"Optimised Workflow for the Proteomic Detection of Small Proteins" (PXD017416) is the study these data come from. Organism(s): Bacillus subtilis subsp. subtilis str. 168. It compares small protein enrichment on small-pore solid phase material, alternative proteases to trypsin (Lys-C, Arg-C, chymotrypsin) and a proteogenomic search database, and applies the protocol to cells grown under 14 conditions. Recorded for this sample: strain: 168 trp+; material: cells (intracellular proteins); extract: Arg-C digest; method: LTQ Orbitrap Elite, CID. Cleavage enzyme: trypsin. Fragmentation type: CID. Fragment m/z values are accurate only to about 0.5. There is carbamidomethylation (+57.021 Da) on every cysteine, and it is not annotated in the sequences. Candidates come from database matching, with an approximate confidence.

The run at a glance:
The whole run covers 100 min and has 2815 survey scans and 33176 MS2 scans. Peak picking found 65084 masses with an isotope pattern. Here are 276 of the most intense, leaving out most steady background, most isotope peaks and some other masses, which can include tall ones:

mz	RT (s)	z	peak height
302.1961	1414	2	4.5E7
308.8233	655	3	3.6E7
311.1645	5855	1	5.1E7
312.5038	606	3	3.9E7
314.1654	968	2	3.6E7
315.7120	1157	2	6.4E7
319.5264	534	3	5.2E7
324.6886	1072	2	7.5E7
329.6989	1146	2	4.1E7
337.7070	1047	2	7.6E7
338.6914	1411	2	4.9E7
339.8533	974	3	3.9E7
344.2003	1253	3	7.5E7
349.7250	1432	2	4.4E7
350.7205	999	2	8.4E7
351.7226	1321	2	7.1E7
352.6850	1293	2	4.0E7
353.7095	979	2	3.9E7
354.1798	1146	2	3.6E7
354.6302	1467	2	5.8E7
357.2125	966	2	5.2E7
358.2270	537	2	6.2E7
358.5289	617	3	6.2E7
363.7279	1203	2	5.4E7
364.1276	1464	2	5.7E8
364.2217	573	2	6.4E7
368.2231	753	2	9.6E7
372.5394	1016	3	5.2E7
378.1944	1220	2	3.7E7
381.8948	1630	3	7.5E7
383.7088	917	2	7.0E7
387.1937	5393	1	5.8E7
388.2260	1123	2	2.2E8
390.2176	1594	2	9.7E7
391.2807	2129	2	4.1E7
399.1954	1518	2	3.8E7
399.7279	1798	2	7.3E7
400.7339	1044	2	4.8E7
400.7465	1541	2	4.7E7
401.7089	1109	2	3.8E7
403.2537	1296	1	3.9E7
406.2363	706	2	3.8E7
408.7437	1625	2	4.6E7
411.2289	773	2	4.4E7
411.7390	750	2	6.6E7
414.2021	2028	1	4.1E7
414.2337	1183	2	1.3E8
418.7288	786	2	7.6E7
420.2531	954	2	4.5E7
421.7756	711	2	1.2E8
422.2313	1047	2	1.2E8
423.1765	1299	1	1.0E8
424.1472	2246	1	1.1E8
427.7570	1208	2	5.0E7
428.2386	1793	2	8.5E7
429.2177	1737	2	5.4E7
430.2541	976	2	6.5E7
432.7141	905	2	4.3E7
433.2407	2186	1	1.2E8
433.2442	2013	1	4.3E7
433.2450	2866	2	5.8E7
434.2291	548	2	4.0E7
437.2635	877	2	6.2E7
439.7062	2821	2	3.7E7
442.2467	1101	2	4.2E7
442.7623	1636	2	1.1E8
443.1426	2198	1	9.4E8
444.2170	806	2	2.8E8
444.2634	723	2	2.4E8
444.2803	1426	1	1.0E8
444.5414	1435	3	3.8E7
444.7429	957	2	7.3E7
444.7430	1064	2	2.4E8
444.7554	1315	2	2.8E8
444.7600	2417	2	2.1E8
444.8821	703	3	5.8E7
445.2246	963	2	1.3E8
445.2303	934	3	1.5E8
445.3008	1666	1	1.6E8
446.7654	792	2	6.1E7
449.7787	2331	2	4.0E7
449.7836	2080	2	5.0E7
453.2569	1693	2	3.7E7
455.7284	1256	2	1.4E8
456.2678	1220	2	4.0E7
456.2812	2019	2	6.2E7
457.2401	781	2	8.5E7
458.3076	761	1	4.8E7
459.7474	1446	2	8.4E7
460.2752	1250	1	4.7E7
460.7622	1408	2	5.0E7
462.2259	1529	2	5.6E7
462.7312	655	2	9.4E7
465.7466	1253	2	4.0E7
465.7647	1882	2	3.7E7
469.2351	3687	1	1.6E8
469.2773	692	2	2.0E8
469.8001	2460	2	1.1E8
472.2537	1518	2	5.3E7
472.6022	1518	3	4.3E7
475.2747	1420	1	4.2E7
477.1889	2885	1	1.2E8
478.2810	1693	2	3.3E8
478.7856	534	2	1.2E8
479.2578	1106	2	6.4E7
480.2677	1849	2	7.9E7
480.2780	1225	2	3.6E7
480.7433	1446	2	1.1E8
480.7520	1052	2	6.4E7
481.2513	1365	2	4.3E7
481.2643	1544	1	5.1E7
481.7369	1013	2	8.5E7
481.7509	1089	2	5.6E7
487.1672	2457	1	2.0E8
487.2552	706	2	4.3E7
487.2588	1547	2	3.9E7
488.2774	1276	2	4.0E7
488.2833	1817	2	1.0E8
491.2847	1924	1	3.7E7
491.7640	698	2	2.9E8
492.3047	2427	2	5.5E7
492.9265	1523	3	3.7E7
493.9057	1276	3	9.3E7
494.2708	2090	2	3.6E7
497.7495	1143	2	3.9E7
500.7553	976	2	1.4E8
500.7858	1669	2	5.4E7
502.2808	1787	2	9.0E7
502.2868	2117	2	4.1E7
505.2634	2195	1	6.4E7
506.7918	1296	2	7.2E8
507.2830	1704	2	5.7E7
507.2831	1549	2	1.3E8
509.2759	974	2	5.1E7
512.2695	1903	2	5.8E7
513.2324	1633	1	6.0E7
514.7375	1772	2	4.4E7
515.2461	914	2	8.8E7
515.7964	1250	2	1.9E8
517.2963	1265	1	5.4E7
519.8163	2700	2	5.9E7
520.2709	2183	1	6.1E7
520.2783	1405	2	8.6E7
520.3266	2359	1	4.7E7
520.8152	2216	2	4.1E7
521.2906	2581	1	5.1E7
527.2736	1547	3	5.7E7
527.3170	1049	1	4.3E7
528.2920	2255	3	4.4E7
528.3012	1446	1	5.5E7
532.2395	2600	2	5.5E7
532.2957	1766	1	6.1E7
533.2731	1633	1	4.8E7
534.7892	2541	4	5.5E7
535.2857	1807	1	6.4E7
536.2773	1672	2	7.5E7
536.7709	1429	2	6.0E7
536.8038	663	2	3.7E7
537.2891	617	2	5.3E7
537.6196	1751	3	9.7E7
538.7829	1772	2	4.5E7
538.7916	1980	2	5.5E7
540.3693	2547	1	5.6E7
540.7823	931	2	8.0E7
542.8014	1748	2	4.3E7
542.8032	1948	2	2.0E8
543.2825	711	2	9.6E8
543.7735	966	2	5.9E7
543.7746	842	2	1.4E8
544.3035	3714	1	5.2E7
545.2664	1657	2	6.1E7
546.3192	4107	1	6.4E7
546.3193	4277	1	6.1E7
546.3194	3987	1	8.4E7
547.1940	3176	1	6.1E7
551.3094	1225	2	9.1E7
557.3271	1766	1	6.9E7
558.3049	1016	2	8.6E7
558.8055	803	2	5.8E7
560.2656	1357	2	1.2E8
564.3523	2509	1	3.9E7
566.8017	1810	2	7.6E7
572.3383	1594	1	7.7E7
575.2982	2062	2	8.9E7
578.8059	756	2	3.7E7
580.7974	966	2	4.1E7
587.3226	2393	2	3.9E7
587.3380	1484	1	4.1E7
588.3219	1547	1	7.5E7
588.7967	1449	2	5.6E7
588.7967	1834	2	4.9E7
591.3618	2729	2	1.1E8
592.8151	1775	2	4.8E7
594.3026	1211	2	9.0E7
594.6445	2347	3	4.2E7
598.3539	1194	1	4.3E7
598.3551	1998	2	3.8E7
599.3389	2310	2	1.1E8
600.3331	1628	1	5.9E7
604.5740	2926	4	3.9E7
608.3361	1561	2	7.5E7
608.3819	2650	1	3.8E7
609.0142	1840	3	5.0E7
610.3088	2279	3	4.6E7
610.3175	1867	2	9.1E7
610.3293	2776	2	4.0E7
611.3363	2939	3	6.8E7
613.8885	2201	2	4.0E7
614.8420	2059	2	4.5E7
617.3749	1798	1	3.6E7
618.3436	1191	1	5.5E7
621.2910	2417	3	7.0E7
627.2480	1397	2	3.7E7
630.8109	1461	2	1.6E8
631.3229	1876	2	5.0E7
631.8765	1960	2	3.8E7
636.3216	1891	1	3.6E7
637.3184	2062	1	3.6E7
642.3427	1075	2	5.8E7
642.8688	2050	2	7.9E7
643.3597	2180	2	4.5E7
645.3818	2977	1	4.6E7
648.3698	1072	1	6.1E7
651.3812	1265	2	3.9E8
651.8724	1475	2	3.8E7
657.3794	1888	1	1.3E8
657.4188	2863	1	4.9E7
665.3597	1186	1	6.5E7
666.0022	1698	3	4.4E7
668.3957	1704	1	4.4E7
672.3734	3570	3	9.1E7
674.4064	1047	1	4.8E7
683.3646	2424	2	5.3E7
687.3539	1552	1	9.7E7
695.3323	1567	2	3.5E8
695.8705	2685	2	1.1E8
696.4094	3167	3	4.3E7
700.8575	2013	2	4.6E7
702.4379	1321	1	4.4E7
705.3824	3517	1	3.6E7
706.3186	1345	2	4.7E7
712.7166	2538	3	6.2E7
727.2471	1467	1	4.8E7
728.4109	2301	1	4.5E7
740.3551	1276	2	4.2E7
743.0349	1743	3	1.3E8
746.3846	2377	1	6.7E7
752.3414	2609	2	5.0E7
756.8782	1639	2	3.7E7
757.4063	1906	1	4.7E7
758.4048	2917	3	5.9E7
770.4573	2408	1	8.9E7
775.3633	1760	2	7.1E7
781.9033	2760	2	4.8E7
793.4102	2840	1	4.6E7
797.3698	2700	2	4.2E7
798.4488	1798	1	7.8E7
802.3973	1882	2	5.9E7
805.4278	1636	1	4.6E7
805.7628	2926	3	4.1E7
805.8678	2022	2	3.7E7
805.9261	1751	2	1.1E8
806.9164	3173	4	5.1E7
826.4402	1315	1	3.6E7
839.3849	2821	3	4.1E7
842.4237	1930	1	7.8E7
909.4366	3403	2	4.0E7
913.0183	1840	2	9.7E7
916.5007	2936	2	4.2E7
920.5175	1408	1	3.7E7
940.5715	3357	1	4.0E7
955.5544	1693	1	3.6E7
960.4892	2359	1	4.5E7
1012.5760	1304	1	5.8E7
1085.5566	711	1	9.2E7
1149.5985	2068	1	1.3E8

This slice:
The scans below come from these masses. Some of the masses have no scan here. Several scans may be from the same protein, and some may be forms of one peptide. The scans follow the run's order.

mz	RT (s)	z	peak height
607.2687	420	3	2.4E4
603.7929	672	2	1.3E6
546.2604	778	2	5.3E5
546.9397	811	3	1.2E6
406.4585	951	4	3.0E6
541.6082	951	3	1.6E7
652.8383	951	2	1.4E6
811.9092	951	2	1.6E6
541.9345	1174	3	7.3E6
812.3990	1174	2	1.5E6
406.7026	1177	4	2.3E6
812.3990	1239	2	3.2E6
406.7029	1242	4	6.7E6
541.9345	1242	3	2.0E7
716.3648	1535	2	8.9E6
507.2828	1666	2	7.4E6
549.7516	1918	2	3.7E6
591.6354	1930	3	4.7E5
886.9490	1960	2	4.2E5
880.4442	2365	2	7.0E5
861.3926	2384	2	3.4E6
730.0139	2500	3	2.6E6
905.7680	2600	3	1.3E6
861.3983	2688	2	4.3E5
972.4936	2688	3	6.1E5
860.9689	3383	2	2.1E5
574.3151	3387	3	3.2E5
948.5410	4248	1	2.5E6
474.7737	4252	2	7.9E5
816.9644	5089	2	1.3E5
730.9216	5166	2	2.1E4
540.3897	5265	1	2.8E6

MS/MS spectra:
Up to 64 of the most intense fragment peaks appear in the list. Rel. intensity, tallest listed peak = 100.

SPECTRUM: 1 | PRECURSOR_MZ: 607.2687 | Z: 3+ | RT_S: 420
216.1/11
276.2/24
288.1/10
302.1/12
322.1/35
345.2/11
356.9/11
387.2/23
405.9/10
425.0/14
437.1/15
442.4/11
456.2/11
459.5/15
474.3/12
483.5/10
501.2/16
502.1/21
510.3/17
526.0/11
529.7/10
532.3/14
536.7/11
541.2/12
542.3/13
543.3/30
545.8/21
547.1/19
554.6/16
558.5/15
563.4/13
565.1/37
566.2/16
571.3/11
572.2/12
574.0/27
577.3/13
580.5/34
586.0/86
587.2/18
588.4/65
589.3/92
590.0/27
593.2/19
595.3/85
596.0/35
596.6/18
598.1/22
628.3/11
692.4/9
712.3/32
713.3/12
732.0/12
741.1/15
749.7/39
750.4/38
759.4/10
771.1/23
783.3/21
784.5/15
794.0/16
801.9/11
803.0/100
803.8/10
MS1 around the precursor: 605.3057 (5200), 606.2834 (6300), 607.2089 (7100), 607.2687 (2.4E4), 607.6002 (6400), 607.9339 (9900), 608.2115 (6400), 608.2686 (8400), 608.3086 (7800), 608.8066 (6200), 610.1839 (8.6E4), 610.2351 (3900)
Matched peaks:
803.0	y14^2+
749.7	b14^2+
565.1	y4
322.1	y2
712.3	y5
783.3	y6
566.2	y4 M+1
437.1	y3
713.3	y5 M+1
216.1	b2
628.3	b12^2+
759.4	y13^2+
692.4	b13^2+
Putative IDs:
#1 SKSDKTDSSTAM(+15.99)QDM(+15.99)R - 0.99
Source protein: Uncharacterized protein YtxH (ytxH, P40780)

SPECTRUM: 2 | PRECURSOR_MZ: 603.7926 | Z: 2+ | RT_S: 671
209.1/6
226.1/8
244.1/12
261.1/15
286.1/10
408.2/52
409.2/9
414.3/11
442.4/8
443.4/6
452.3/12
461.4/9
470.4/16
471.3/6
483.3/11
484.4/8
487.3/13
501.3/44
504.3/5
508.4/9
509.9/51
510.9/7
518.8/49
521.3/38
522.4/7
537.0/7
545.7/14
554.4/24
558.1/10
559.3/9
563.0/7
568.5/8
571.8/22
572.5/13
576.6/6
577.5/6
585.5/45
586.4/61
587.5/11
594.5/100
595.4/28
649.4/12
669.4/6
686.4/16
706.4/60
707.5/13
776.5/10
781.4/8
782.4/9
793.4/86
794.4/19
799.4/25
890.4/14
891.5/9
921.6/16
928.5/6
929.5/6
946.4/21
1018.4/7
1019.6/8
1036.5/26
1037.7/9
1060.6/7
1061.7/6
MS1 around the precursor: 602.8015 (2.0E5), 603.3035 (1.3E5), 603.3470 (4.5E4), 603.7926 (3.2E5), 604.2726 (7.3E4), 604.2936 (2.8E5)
Matched peaks:
594.5	parent-H2O^2+
793.4	y7
706.4	y6
408.2	y3
509.9	y9-H2O^2+
518.8	y9^2+
501.3	b5
521.3	y4
1036.5	y9
799.4	b8
554.4	y10^2+
946.4	b9
794.4	y7 M+1
921.6	y8
686.4	b7
261.1	y2
707.5	y6 M+1
649.4	y5
483.3	b5-H2O
414.3	b4
286.1	b3
1037.7	y9 M+1
409.2	y3 M+1
782.4	b8-NH3
461.4	y8^2+
781.4	b8-H2O
1019.6	y9-NH3
522.4	y4 M+1
1018.4	y9-H2O
1060.6	b10
928.5	b9-H2O
669.4	b7-NH3
504.3	y4-NH3
Putative IDs:
#1 VADQSGQIM(+15.99)NK - 0.99
Source protein: Uncharacterized protein YtxH (ytxH, P40780)

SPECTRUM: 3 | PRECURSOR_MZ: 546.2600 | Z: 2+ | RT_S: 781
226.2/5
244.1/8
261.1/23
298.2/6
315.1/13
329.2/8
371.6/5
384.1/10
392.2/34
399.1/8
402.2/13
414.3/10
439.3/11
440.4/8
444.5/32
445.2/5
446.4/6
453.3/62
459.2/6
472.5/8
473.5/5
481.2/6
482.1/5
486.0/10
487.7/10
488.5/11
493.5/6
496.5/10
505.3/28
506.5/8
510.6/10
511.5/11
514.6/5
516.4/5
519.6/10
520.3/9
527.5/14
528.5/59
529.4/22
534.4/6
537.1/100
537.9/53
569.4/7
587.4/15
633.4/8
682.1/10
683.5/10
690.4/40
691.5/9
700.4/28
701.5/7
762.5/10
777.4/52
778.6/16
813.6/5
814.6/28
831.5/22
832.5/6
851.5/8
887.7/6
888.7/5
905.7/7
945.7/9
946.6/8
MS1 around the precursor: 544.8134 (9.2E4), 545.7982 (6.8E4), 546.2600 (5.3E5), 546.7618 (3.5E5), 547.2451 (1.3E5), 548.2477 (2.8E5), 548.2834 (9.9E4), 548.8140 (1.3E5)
Matched peaks:
537.1	parent-H2O^2+
453.3	y8^2+
777.4	y7
690.4	y6
392.2	y3
444.5	y8-H2O^2+
505.3	y4
700.4	b7
261.1	y2
831.5	b8
778.6	y7 M+1
587.4	b6
402.2	b4
315.1	b3
691.5	y6 M+1
506.5	y4 M+1
244.1	y2-NH3
633.4	y5
701.5	b7 M+1
569.4	b6-H2O
459.2	b5
298.2	b3-NH3
832.5	b8 M+1
Putative IDs:
#1 ADQSGQIMNK - 0.99
Source protein: Uncharacterized protein YtxH (ytxH, P40780)

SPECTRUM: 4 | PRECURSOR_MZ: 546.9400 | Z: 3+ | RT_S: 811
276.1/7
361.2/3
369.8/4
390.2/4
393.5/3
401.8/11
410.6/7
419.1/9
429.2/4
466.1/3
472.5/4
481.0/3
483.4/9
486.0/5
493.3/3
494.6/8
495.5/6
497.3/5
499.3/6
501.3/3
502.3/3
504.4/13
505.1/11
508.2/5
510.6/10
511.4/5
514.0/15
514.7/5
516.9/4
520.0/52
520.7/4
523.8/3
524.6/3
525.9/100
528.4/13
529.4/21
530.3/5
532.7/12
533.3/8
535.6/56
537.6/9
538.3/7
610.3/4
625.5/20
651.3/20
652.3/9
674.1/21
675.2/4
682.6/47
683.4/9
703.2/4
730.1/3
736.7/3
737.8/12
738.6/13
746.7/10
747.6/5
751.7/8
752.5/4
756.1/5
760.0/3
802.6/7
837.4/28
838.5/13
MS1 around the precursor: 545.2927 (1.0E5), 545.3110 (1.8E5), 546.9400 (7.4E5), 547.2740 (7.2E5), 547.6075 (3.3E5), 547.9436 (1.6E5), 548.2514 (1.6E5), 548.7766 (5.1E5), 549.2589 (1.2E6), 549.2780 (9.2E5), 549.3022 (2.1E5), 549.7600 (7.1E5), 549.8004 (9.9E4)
Matched peaks:
682.6	y11^2+ or b11^2+
837.4	y6
625.5	y10^2+ or b10^2+
651.3	y5
504.4	y4
838.5	y6 M+1
532.7	y8^2+
401.8	b7^2+
746.7	y12^2+
419.1	y6^2+ or a4
483.4	y7^2+
652.3	y5 M+1
802.6	b7
Putative IDs:
#1 M(+15.99)QNGKVKWFNNEK - 0.99
Source protein: Cold shock protein CspD (cspD, P51777)

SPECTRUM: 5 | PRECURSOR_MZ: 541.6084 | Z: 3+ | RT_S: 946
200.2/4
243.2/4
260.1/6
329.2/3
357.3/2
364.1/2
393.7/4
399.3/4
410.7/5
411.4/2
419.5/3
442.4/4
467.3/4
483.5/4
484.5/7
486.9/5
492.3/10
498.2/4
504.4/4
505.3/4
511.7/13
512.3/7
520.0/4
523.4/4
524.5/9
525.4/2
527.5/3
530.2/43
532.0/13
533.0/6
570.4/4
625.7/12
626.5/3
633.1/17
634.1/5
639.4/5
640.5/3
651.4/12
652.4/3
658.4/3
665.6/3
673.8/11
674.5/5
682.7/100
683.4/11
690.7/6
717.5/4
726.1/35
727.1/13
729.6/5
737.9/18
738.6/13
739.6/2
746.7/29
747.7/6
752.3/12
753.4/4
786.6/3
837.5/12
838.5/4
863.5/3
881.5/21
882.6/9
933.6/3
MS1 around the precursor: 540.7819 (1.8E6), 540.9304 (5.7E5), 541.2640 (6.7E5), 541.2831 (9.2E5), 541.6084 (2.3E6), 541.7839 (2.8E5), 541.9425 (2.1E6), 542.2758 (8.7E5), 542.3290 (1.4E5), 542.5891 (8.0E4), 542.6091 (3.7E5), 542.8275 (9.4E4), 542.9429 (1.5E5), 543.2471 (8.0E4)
Compared with scan 4, the neutral mass is about 15.99 Da lighter. Shared peaks include scan 4's y4, y5, y6, y7^2+ and y12^2+. Moved by the same mass: that scan's b7 to 786.6.
Matched peaks:
682.7	y11^2+
746.7	y12^2+
625.7	y10^2+
837.5	y6
651.4	y5
260.1	b2
838.5	y6 M+1
504.4	y4
483.5	y7^2+
243.2	b2-NH3
658.4	b6
419.5	y6^2+
786.6	b7
652.4	y5 M+1
Putative IDs:
#1 MQNGKVKWFNNEK - 0.99
Source protein: Cold shock protein CspD (cspD, P51777)

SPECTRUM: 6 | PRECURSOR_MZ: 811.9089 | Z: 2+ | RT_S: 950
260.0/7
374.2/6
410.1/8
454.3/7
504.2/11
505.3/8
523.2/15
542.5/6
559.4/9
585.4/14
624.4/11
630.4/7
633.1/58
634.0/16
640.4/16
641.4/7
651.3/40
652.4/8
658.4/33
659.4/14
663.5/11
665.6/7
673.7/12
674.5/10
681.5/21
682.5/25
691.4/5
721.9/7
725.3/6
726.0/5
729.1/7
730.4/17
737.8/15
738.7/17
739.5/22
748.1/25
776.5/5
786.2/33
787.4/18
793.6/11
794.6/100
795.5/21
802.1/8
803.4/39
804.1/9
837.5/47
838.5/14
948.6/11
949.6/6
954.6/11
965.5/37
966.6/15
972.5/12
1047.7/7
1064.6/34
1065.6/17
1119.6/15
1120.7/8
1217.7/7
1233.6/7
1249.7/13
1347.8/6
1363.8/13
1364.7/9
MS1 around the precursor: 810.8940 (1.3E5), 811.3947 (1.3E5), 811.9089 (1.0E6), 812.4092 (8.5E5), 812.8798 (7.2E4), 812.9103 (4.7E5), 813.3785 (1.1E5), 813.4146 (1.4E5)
The same neutral mass as scan 5, at another charge and at about the same time. Shared peaks include that scan's b2, b6, y4, y5, y6 and y11^2+.
Matched peaks:
837.5	y6
651.3	y5
803.4	parent-H2O^2+
965.5	y7
1064.6	y8
658.4	b6
682.5	y11^2+
1065.6	y8 M+1
640.4	b6-H2O
1119.6	b9
966.6	y7 M+1
659.4	b6 M+1
838.5	y6 M+1
1249.7	y10
1363.8	y11
972.5	b8
504.2	y4
948.6	y7-NH3
954.6	b8-H2O
559.4	b5
1364.7	y11 M+1
1120.7	b9 M+1
652.4	y5 M+1
1047.7	y8-NH3
1233.6	b10
260.0	b2
630.4	a6
1347.8	b11
542.5	b5-NH3
374.2	b3
949.6	y7-NH3 M+1
Putative IDs:
#1 MQNGKVKWFNNEK - 0.99
Source protein: Cold shock protein CspD (cspD, P51777)

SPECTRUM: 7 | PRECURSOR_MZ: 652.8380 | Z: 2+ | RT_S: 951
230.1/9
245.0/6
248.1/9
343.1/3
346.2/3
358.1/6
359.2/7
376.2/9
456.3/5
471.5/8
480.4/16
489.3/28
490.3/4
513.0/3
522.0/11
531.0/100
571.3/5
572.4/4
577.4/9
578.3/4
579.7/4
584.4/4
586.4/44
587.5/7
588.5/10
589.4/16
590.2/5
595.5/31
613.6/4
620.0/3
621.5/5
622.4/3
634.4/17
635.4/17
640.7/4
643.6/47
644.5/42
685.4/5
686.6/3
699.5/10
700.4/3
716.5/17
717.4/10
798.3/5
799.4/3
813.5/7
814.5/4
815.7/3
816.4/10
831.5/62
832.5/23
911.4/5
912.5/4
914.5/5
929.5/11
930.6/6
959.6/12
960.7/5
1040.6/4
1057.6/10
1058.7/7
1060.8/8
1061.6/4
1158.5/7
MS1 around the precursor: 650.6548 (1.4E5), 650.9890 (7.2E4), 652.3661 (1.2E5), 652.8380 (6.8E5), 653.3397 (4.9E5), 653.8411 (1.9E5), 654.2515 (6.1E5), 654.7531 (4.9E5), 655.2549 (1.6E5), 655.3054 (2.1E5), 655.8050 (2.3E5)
Matched peaks:
531.0	y9^2+
831.5	y7
643.6	parent-H2O^2+
586.4	y10-H2O^2+
595.5	y10^2+
489.3	y4
832.5	y7 M+1
716.5	y6
589.4	b5
480.4	y8^2+
959.6	y8
522.0	y9-H2O^2+
929.5	b8
1057.6	b9
699.5	y6-NH3
816.4	b7
588.5	y5
230.1	y2-H2O
376.2	y3
248.1	y2
1060.8	y9
471.5	y8-H2O^2+ or y4-H2O
813.5	y7-H2O
1158.5	b10
1058.7	b9 M+1
245.0	b2
930.6	b8 M+1
571.3	b5-H2O
456.3	b4-H2O
960.7	y8 M+1
590.2	b5 M+1
490.3	y4 M+1
1040.6	b9-NH3
1061.6	y9 M+1
346.2	b3
Putative IDs:
#1 DETKDQVLQTK - 0.99
Source protein: Uncharacterized protein YtxH (ytxH, P40780)

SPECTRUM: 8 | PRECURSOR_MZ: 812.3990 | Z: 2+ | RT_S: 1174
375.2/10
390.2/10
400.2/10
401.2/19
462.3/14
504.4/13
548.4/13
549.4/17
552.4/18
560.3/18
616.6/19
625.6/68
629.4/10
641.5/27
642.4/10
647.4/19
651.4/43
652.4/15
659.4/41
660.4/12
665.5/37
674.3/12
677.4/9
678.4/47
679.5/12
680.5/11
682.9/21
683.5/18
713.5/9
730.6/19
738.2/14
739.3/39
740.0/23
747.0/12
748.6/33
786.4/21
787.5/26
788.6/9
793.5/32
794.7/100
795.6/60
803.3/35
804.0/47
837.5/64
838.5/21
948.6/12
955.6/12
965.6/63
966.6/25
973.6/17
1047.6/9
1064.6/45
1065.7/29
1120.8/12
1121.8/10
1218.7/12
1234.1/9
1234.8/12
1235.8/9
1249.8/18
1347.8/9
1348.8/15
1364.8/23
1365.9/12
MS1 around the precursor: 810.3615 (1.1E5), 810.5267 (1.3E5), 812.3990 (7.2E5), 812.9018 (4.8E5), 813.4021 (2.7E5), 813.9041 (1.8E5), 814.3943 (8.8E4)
Against scan 5, the neutral mass is about 0.98 Da heavier. The peaks in common include that scan's y4, y5, y6, y10^2+ and y12^2+.
Matched peaks:
625.6	y10^2+
837.5	y6
965.6	y7
1064.6	y8
651.4	y5
659.4	b6
739.3	b12^2+
803.3	parent-H2O^2+
1065.7	y8 M+1
787.5	b7
966.6	y7 M+1
1364.8	y11
838.5	y6 M+1
1249.8	y10
560.3	b5
973.6	b8
1348.8	b11
652.4	y5 M+1
504.4	y4
660.4	b6 M+1
747.0	y12^2+
955.6	b8-H2O
948.6	y7-NH3
1234.8	b10
1365.9	y11 M+1
375.2	b3
390.2	y3
1235.8	b10 M+1
788.6	b7 M+1
1047.6	y8-NH3
Putative IDs:
#1 MQN(+0.98)GKVKWFNNEK - 0.99
Source protein: Cold shock protein CspD (cspD, P51777)

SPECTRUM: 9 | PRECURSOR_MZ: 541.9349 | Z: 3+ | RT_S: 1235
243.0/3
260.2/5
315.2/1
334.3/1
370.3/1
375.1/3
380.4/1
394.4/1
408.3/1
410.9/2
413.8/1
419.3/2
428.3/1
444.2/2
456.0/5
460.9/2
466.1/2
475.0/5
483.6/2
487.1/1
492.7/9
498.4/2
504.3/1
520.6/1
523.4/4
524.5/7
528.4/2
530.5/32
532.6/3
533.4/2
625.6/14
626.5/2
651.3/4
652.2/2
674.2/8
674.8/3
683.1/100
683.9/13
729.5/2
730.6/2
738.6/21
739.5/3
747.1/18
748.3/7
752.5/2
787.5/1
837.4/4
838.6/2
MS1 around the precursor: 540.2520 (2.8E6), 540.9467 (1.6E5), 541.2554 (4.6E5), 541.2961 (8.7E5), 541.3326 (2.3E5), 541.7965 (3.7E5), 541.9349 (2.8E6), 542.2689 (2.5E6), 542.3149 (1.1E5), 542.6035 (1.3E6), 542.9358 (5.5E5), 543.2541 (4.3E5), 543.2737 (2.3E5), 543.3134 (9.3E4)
The same neutral mass as scan 8, in a different charge state. The peaks in common include that scan's b3, y5, y6, y10^2+ and y12^2+.
Matched peaks:
683.1	y11^2+
747.1	y12^2+
625.6	y10^2+
492.7	y12-H2O^3+ or y12-NH3^3+
260.2	b2
837.4	y6
651.3	y5
674.8	b11^2+
375.1	b3
243.0	b2-NH3
419.3	y6^2+
838.6	y6 M+1
652.2	y5 M+1
Putative IDs:
#1 MQN(+0.98)GKVKWFNNEK - 0.98
Source protein: Cold shock protein CspD (cspD, P51777)

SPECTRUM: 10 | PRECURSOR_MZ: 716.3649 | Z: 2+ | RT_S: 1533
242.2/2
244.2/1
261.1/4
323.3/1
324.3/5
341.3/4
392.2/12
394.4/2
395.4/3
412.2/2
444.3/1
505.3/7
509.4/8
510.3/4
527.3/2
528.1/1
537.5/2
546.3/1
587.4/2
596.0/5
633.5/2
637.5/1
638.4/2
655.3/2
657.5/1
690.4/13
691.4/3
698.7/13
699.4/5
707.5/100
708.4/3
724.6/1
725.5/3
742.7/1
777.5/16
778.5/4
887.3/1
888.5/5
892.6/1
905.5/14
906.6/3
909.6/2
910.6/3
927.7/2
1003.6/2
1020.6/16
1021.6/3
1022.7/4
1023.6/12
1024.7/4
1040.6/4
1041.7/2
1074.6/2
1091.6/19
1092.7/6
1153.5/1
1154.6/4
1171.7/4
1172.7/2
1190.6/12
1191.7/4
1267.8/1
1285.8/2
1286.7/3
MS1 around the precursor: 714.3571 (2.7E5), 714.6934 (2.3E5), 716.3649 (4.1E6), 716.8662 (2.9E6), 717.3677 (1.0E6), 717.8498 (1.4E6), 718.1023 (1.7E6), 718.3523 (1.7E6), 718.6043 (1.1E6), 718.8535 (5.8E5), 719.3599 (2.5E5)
Compared with scan 3, this peptide measures about 340.21 Da heavier. Recurring here: that scan's y2, y3, y4, y6 and y7. Moved by the same mass: scan 3's b7 to 1040.6 (b10 here), b8 to 1171.7 (b11 here).
Matched peaks:
707.5	parent-H2O^2+
1091.6	y10
777.5	y7
1020.6	y9
905.5	y8
690.4	y6
392.2	y3
1023.6	b10-NH3
1190.6	y11
509.4	b5-H2O
505.3	y4
1092.7	y10 M+1
324.3	b3-NH3
888.5	y8-NH3
596.0	y11^2+
1171.7	b11
261.1	y2
341.3	b3
1191.7	y11 M+1
1040.6	b10
1022.7	b10-H2O
1154.6	b11-NH3
1024.7	b10-NH3 M+1
778.5	y7 M+1
906.6	y8 M+1
1021.6	y9 M+1
1286.7	y12-NH3
691.4	y6 M+1
910.6	b9-NH3
725.5	b7-NH3
395.4	b4-NH3
1041.7	b10 M+1
1074.6	y10-NH3
Putative IDs:
#1 QLVADQSGQIMNK - 0.99
Source protein: Uncharacterized protein YtxH (ytxH, P40780)

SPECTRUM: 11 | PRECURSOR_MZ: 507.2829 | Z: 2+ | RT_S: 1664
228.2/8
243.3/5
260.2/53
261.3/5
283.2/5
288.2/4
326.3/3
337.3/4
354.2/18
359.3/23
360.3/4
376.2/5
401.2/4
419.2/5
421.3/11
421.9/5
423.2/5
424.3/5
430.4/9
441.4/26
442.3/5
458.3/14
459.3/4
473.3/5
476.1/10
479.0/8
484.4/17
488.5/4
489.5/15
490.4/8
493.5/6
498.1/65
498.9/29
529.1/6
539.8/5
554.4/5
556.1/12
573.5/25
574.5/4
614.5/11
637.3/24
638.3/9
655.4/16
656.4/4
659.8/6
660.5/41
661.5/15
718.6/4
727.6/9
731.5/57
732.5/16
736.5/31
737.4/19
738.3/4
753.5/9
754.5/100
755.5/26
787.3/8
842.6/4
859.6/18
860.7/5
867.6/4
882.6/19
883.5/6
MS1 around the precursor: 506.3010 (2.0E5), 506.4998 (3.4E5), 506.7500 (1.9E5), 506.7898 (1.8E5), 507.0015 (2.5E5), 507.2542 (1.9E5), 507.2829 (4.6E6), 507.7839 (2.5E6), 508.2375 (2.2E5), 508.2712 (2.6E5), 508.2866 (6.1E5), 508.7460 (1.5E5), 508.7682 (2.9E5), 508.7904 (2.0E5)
Matched peaks:
754.5	b8
498.1	parent-H2O^2+
731.5	y7
260.2	y2
660.5	y6
736.5	b8-H2O
441.4	y4-NH3 or b5
755.5	b8 M+1
573.5	y5
637.3	b7-H2O
359.3	y3
882.6	b9
859.6	y8
354.2	b4
732.5	y7 M+1
655.4	b7
661.5	y6 M+1
458.3	y4
430.4	y8^2+
883.5	b9 M+1
243.3	y2-NH3
860.7	y8 M+1
423.2	b5-H2O
283.2	b3
459.3	y4 M+1
574.5	y5 M+1
337.3	b4-NH3
360.3	y3 M+1
656.4	b7 M+1
326.3	a4
Putative IDs:
#1 GPQASN(+0.98)VVKL - 0.98
Source protein: Cold shock protein CspD (cspD, P51777)

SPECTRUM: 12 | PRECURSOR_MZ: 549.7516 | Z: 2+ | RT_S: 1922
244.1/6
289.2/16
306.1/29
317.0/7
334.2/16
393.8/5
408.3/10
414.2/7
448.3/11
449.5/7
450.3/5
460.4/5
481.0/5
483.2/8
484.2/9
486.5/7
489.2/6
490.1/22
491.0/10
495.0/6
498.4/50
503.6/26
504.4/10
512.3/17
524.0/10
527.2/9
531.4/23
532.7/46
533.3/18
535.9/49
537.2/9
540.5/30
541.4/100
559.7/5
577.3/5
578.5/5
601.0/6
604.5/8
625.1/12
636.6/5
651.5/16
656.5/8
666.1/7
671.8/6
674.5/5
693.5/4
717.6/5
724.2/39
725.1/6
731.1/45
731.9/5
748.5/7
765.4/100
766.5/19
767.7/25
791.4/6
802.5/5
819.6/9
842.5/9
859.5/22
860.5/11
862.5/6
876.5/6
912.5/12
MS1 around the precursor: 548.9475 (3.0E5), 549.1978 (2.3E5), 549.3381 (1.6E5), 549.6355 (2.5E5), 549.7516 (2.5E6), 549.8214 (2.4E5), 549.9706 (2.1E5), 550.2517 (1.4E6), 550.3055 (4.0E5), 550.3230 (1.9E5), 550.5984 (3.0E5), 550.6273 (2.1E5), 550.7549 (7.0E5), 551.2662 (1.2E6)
Matched peaks:
765.4	y7
306.1	a2
859.5	b7-NH3
766.5	y7 M+1
512.3	b8^2+
651.5	y6
334.2	b2
912.5	y8
860.5	b7-NH3 M+1
448.3	b3
408.3	y4
537.2	y5
819.6	b6
748.5	y7-NH3
876.5	b7
791.4	a6
Putative IDs:
#1 WFNNEKGFG - 0.99
Source protein: Cold shock protein CspD (cspD, P51777)

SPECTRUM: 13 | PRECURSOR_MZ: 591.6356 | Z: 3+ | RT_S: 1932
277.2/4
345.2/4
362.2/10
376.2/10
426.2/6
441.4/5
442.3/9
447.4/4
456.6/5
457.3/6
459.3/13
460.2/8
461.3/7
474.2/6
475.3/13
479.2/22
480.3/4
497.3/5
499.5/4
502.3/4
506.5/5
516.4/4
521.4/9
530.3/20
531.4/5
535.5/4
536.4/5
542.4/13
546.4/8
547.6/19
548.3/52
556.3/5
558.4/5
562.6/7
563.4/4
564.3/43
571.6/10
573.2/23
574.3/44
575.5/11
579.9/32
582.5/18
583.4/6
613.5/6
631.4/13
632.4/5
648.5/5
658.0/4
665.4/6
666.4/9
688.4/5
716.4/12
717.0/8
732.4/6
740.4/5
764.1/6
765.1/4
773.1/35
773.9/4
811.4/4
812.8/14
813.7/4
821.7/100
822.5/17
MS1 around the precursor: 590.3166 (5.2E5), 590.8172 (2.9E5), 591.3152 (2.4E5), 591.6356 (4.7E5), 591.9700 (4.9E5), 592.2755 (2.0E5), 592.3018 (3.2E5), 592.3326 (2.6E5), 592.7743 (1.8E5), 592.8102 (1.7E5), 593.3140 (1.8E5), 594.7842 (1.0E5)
Matched peaks:
821.7	y15^2+
548.3	y15^3+
773.1	y14^2+
530.3	y5
459.3	y4
631.4	y6
716.4	y13^2+
442.3	y4-NH3
521.4	b9^2+
732.4	y7
531.4	y5 M+1
632.4	y6 M+1
345.2	y3
Putative IDs:
#1 MPLGRIDEETTANIGR - 0.99
Source protein: Uncharacterized protein YqjE (yqjE, P54542)

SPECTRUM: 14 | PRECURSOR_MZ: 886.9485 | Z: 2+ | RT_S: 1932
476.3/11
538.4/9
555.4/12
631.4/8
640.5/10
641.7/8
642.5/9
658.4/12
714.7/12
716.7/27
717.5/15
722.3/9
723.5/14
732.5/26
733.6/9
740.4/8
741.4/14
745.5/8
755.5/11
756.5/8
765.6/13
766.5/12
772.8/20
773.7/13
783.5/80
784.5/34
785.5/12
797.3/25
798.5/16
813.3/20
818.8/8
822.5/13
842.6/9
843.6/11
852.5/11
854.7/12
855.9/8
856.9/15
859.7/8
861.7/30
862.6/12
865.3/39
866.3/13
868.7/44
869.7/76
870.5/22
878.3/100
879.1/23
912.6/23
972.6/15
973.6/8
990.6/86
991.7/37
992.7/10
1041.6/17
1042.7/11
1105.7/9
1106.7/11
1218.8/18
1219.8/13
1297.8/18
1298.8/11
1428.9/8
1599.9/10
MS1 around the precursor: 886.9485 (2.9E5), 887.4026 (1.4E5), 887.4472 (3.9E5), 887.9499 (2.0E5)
The same neutral mass as scan 13, at another charge and at about the same time. Recurring here: that scan's y6, y7 and y13^2+.
Matched peaks:
878.3	parent-H2O^2+
990.6	y9
783.5	b7
991.7	y9 M+1
784.5	b7 M+1
861.7	y8
716.7	y13^2+
732.5	y7
912.6	b8
1297.8	b12-NH3
1218.8	y11
1041.6	b9
972.6	y9-H2O
1219.8	y11 M+1
765.6	b7-H2O
862.6	y8 M+1
555.4	b5
755.5	a7
1298.8	b12-NH3 M+1
1042.7	b9 M+1
640.5	a6
538.4	b5-NH3
733.6	y7 M+1
1105.7	y10
631.4	y6
Putative IDs:
#1 MPLGRIDEETTANIGR - 0.99
Source protein: Uncharacterized protein YqjE (yqjE, P54542)

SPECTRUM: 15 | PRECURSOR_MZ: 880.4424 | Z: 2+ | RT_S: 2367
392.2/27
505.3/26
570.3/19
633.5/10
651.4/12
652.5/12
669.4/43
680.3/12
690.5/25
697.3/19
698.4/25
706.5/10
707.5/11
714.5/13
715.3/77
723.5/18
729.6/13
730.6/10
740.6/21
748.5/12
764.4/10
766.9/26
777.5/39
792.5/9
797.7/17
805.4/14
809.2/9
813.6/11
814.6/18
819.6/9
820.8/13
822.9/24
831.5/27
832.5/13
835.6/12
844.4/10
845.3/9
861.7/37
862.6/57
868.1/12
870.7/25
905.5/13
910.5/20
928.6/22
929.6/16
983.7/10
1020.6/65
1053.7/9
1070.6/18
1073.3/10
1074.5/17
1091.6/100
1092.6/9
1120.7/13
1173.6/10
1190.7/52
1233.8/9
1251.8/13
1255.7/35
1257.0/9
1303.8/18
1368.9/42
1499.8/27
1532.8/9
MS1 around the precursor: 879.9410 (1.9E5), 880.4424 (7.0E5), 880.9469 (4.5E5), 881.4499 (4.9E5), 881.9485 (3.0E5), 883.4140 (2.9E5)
Relative to scan 10, the neutral mass is about 328.15 Da heavier. The peaks in common include scan 10's y3, y4, y6, y7, y8, y9, y10 and y11. Moved by the same mass: scan 10's b3 to 669.4 (b6 here), b10 to 1368.9 (b13 here), b11 to 1499.8 (b14 here).
Matched peaks:
1091.6	y10
1020.6	y9
1190.7	y11
669.4	b6
1368.9	b13
777.5	y7
1255.7	b12
392.2	y3
1499.8	b14
505.3	y4
690.5	y6
740.6	b7
570.3	b5
1070.6	b10
723.5	b7-NH3
1303.8	y12
1074.5	y10-NH3
905.5	y8
651.4	b6-H2O
633.5	y5
1173.6	y11-NH3
983.7	b9
1053.7	b10-NH3
1532.8	y14
1092.6	y10 M+1
Putative IDs:
#1 NITQLVADQSGQIMNK - 0.90
Source protein: Uncharacterized protein YtxH (ytxH, P40780)

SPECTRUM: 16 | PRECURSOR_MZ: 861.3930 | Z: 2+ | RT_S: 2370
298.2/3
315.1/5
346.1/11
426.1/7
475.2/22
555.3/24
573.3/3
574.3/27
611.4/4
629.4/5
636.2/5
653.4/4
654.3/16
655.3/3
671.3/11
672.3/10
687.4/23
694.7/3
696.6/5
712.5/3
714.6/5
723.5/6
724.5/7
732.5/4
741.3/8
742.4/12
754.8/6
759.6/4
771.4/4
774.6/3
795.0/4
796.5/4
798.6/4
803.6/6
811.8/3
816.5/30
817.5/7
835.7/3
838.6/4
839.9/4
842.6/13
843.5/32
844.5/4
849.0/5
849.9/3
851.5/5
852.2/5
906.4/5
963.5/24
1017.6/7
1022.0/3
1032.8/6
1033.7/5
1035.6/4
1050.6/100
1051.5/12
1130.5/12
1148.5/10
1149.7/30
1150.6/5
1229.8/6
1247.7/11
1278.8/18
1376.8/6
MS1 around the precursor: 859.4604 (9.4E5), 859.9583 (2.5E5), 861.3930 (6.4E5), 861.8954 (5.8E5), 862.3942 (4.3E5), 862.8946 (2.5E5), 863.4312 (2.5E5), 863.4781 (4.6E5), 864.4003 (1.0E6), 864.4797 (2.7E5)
Matched peaks:
1050.6	y9
1149.7	y10
816.5	y7
574.3	y5
963.5	y8
555.3	b5-H2O
687.4	y6
475.2	y4
1278.8	y11
654.3	b6-H2O
742.4	b7-NH3
1051.5	y9 M+1
1130.5	b10-H2O
1247.7	b11
346.1	y3
1148.5	b10
672.3	b6
741.3	b7-H2O
1017.6	b9-H2O
426.1	b4-H2O
817.5	y7 M+1
1229.8	b11-H2O
1376.8	b12
1150.6	y10 M+1
906.4	b8
1035.6	b9
732.5	y13^2+
573.3	b5
298.2	b3-H2O
Putative IDs:
#1 EEGQEVSFEIVEGNR - 0.99
Source protein: Cold shock protein CspD (cspD, P51777)

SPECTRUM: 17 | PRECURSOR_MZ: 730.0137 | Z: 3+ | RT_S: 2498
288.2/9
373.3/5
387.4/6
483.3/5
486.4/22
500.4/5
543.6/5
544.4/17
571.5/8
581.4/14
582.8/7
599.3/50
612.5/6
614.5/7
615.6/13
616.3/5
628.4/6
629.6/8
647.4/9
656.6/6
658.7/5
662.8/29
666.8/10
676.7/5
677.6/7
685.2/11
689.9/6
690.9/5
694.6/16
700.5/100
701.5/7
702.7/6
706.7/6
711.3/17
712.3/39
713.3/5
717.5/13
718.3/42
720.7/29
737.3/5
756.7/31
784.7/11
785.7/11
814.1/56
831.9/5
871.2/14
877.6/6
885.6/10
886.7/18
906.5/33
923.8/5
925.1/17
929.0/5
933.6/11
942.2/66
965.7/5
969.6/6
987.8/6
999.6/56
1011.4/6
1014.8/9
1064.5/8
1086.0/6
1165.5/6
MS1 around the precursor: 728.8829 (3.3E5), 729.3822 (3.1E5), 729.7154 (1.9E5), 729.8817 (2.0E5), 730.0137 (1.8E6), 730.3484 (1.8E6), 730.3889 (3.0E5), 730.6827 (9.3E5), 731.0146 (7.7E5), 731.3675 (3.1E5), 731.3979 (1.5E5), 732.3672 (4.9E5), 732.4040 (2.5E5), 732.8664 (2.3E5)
Matched peaks: none made
Putative IDs: none found

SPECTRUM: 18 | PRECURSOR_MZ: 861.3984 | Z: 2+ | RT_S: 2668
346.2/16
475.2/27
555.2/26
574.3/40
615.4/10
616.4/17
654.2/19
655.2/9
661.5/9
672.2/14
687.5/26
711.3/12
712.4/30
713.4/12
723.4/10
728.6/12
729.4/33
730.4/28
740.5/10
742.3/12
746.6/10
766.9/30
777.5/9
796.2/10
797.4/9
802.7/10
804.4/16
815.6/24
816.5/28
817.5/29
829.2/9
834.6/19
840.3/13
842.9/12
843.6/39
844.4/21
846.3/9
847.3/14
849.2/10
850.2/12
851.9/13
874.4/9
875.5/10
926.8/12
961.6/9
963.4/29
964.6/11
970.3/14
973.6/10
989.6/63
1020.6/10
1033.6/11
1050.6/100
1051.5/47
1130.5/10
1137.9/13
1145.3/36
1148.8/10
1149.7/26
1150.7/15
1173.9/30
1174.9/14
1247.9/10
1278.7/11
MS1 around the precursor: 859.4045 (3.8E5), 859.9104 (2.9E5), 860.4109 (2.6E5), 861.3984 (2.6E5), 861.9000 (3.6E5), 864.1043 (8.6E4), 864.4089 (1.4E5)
The same precursor as scan 16, but 5 min later. Shared peaks include scan 16's y4, y5, y6, y7, y8, y9, y10 and y11.
Matched peaks:
1050.6	y9
1051.5	y9 M+1
574.3	y5
963.4	y8
816.5	y7
475.2	y4
1149.7	y10
687.5	y6
555.2	b5-H2O
654.2	b6-H2O
346.2	y3
1150.7	y10 M+1
672.2	b6
742.3	b7-NH3
964.6	y8 M+1
1278.7	y11
1130.5	b10-H2O
Putative IDs:
#1 EEGQEVSFEIVEGNR - 0.99
Source protein: Cold shock protein CspD (cspD, P51777)

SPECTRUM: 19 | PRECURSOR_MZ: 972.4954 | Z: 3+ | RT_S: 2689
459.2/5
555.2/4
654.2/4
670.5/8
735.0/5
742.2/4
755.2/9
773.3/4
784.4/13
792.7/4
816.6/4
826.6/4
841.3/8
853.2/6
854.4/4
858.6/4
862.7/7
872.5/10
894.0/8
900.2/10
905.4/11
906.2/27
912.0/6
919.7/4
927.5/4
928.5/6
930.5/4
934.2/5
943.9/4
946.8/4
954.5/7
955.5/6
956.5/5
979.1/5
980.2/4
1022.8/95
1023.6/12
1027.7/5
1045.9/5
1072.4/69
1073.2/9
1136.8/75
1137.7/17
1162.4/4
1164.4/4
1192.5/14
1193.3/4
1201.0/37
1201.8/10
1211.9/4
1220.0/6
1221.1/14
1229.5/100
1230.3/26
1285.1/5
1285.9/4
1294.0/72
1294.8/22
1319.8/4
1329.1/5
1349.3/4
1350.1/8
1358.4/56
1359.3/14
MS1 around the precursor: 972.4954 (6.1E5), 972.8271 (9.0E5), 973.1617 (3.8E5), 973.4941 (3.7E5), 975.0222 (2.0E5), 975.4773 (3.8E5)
Matched peaks:
1229.5	y23^2+ or b23^2+
1022.8	y19^2+
1136.8	y21^2+
1294.0	y24^2+
1072.4	y20^2+
1358.4	y25^2+
1201.0	y22^2+
784.4	y15^2+
905.4	y17^2+
872.5	b8
755.2	b7-H2O
670.5	y13^2+
735.0	y14^2+
459.2	b4
979.1	y18^2+
773.3	b7
858.6	y8
Putative IDs:
#1 SLEEGQEVSFEIVEGNRGPQASNVVKL - 0.99
Source protein: Cold shock protein CspD (cspD, P51777)

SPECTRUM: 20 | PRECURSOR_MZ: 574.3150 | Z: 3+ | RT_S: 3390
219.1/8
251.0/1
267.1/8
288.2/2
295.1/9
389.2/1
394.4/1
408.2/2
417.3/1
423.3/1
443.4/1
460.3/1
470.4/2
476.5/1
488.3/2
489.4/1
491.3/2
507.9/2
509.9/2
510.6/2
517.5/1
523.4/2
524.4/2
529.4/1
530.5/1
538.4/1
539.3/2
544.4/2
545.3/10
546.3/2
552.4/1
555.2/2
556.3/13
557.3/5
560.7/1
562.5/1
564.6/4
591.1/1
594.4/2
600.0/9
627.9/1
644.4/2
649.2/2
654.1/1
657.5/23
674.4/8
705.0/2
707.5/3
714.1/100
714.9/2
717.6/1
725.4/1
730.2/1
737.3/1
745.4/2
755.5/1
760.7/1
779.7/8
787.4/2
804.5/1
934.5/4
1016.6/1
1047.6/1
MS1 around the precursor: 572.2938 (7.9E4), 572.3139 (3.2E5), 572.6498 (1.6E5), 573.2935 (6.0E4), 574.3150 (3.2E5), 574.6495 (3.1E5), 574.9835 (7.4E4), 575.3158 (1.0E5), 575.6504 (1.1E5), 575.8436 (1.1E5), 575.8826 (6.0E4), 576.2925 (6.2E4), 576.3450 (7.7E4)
Matched peaks:
714.1	y13^2+
657.5	y12^2+
556.3	y10-NH3^2+
545.3	y5
295.1	b2
600.0	y11^2+
267.1	a2
779.7	y14^2+
674.4	y6
564.6	y10^2+
934.5	b8
707.5	b6
507.9	y9^2+
288.2	y2
488.3	y4
787.4	y7
546.3	y5 M+1
Putative IDs:
#1 YMLDALKVLEGAEIR - 0.99
Source protein: Beta sliding clamp (dnaN, P05649)

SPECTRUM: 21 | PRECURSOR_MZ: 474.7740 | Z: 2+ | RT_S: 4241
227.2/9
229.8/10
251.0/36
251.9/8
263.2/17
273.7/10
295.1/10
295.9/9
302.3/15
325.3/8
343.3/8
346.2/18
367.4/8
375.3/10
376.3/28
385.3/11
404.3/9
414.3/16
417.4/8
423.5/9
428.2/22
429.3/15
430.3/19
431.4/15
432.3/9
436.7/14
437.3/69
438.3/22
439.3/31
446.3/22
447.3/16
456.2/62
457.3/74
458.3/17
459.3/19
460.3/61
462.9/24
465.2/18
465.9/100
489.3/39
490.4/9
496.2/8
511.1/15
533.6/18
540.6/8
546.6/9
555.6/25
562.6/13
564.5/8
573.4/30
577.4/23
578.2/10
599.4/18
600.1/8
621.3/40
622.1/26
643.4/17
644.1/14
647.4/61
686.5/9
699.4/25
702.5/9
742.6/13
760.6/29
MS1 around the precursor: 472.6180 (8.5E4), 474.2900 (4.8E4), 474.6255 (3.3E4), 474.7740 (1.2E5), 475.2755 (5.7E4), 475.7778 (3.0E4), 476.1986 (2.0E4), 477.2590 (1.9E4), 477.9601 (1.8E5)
Matched peaks:
465.9	parent-H2O^2+
460.3	y5
647.4	b6
489.3	b4
573.4	y6
376.3	b3
263.2	b2
302.3	y3
385.3	y4-H2O
686.5	y7
490.4	b4 M+1
Putative IDs:
#1 DFLIGTLIG - 0.99
Source protein: Uncharacterized protein YtxH (ytxH, P40780)

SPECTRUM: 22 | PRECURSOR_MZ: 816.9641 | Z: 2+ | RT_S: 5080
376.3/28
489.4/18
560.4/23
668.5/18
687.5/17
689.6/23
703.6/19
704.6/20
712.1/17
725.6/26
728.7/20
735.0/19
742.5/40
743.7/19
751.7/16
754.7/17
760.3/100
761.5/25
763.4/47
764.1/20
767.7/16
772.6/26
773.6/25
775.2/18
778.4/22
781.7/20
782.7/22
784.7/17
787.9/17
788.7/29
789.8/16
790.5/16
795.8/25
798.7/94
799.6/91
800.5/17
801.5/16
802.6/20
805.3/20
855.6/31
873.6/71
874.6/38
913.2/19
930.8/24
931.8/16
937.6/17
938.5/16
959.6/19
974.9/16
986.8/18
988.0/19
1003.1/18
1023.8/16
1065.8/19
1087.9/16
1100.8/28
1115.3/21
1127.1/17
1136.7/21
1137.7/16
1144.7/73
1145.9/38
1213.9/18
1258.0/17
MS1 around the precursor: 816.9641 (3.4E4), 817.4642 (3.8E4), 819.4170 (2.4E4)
Compared with scan 21, the neutral mass is about 684.38 Da heavier. Recurring here: scan 21's b3 and b4. Shifted by that mass: that scan's y3 to 986.8 (y11 here), y5 to 1144.7 (y13 here), y6 to 1258.0 (y14 here).
Matched peaks:
760.3	y9 or b7
1144.7	y13
873.6	y10
742.5	b7-H2O
1145.9	y13 M+1
874.6	y10 M+1
855.6	b8-H2O
1100.8	b11
376.3	b3
930.8	b9
703.6	y8
743.7	b7-H2O M+1
1213.9	b12
986.8	y11
489.4	b4
1258.0	y14
931.8	b9 M+1
Putative IDs:
#1 DFLIGTLIGGIIGATTA - 0.99
Source protein: Uncharacterized protein YtxH (ytxH, P40780)

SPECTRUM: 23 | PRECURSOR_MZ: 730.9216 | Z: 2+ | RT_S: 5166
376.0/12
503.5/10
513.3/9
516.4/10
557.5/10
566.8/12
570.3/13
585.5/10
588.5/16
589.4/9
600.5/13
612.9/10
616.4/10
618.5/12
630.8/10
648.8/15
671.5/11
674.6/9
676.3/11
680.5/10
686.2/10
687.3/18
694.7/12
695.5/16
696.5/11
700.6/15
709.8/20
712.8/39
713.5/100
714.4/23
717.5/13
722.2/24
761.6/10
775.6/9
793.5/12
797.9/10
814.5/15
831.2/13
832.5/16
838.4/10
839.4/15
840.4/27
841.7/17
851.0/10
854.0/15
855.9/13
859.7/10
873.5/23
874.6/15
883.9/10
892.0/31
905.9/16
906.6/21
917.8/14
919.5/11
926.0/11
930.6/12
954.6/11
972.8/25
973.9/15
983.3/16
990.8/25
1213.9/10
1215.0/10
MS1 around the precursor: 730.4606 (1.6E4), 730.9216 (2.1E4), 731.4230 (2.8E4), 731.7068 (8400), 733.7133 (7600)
Against scan 22, this peptide measures about 172.09 Da lighter. Recurring here: that scan's b9 and b12. Moved by the same mass: that scan's y11 to 814.5 (y9 here), y13 to 972.8 (y11 here).
Matched peaks:
972.8	y11
722.2	parent-H2O^2+
873.5	b8
588.5	y7
973.9	y11 M+1
874.6	b8 M+1
814.5	y9
930.6	b9
1213.9	b12
Putative IDs:
#1 DFLIGTLIGGIIGAT - 0.65
Source protein: Uncharacterized protein YtxH (ytxH, P40780), if the peptide is right

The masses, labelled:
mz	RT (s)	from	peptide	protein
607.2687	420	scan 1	SKSDKTDSSTAM(+15.99)QDM(+15.99)R	ytxH
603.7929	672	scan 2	VADQSGQIM(+15.99)NK	ytxH
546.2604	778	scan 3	ADQSGQIMNK	ytxH
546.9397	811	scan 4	M(+15.99)QNGKVKWFNNEK	cspD
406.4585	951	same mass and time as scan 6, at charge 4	MQNGKVKWFNNEK	cspD
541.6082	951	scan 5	MQNGKVKWFNNEK	cspD
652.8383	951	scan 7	DETKDQVLQTK	ytxH
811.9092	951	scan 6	MQNGKVKWFNNEK	cspD
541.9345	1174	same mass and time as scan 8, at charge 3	MQN(+0.98)GKVKWFNNEK	cspD
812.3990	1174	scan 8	MQN(+0.98)GKVKWFNNEK	cspD
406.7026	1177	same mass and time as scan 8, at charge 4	MQN(+0.98)GKVKWFNNEK	cspD
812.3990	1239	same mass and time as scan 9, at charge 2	MQN(+0.98)GKVKWFNNEK	cspD
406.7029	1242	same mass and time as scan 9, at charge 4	MQN(+0.98)GKVKWFNNEK	cspD
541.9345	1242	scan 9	MQN(+0.98)GKVKWFNNEK	cspD
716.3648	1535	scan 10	QLVADQSGQIMNK	ytxH
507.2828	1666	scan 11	GPQASN(+0.98)VVKL	cspD
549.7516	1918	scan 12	WFNNEKGFG	cspD
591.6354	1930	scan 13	MPLGRIDEETTANIGR	yqjE
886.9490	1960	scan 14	MPLGRIDEETTANIGR	yqjE
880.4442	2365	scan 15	NITQLVADQSGQIMNK	ytxH
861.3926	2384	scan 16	EEGQEVSFEIVEGNR	cspD
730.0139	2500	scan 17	unknown	-
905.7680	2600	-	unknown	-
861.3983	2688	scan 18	EEGQEVSFEIVEGNR	cspD
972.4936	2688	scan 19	SLEEGQEVSFEIVEGNRGPQASNVVKL	cspD
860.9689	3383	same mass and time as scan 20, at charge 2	YMLDALKVLEGAEIR	dnaN
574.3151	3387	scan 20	YMLDALKVLEGAEIR	dnaN
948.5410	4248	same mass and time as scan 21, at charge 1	DFLIGTLIG	ytxH
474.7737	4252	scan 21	DFLIGTLIG	ytxH
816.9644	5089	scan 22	DFLIGTLIGGIIGATTA	ytxH
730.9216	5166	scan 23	DFLIGTLIGGIIGAT (uncertain)	ytxH, if the peptide is right
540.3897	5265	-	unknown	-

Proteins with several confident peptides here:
- Scans 1, 2, 3, 7, 10, 15, 21 and 22: 8 peptides of Uncharacterized protein YtxH (ytxH, P40780). These scans cover residues 10-26, 76-91, 99-114 and 122-132 of its 151 residues. Scan 23 may belong here too.
- Scans 4, 5, 6, 8, 9, 11, 12, 16, 18 and 19: 5 peptides of Cold shock protein CspD (cspD, P51777). These scans cover residues 1-16 and 40-66 of its 66 residues.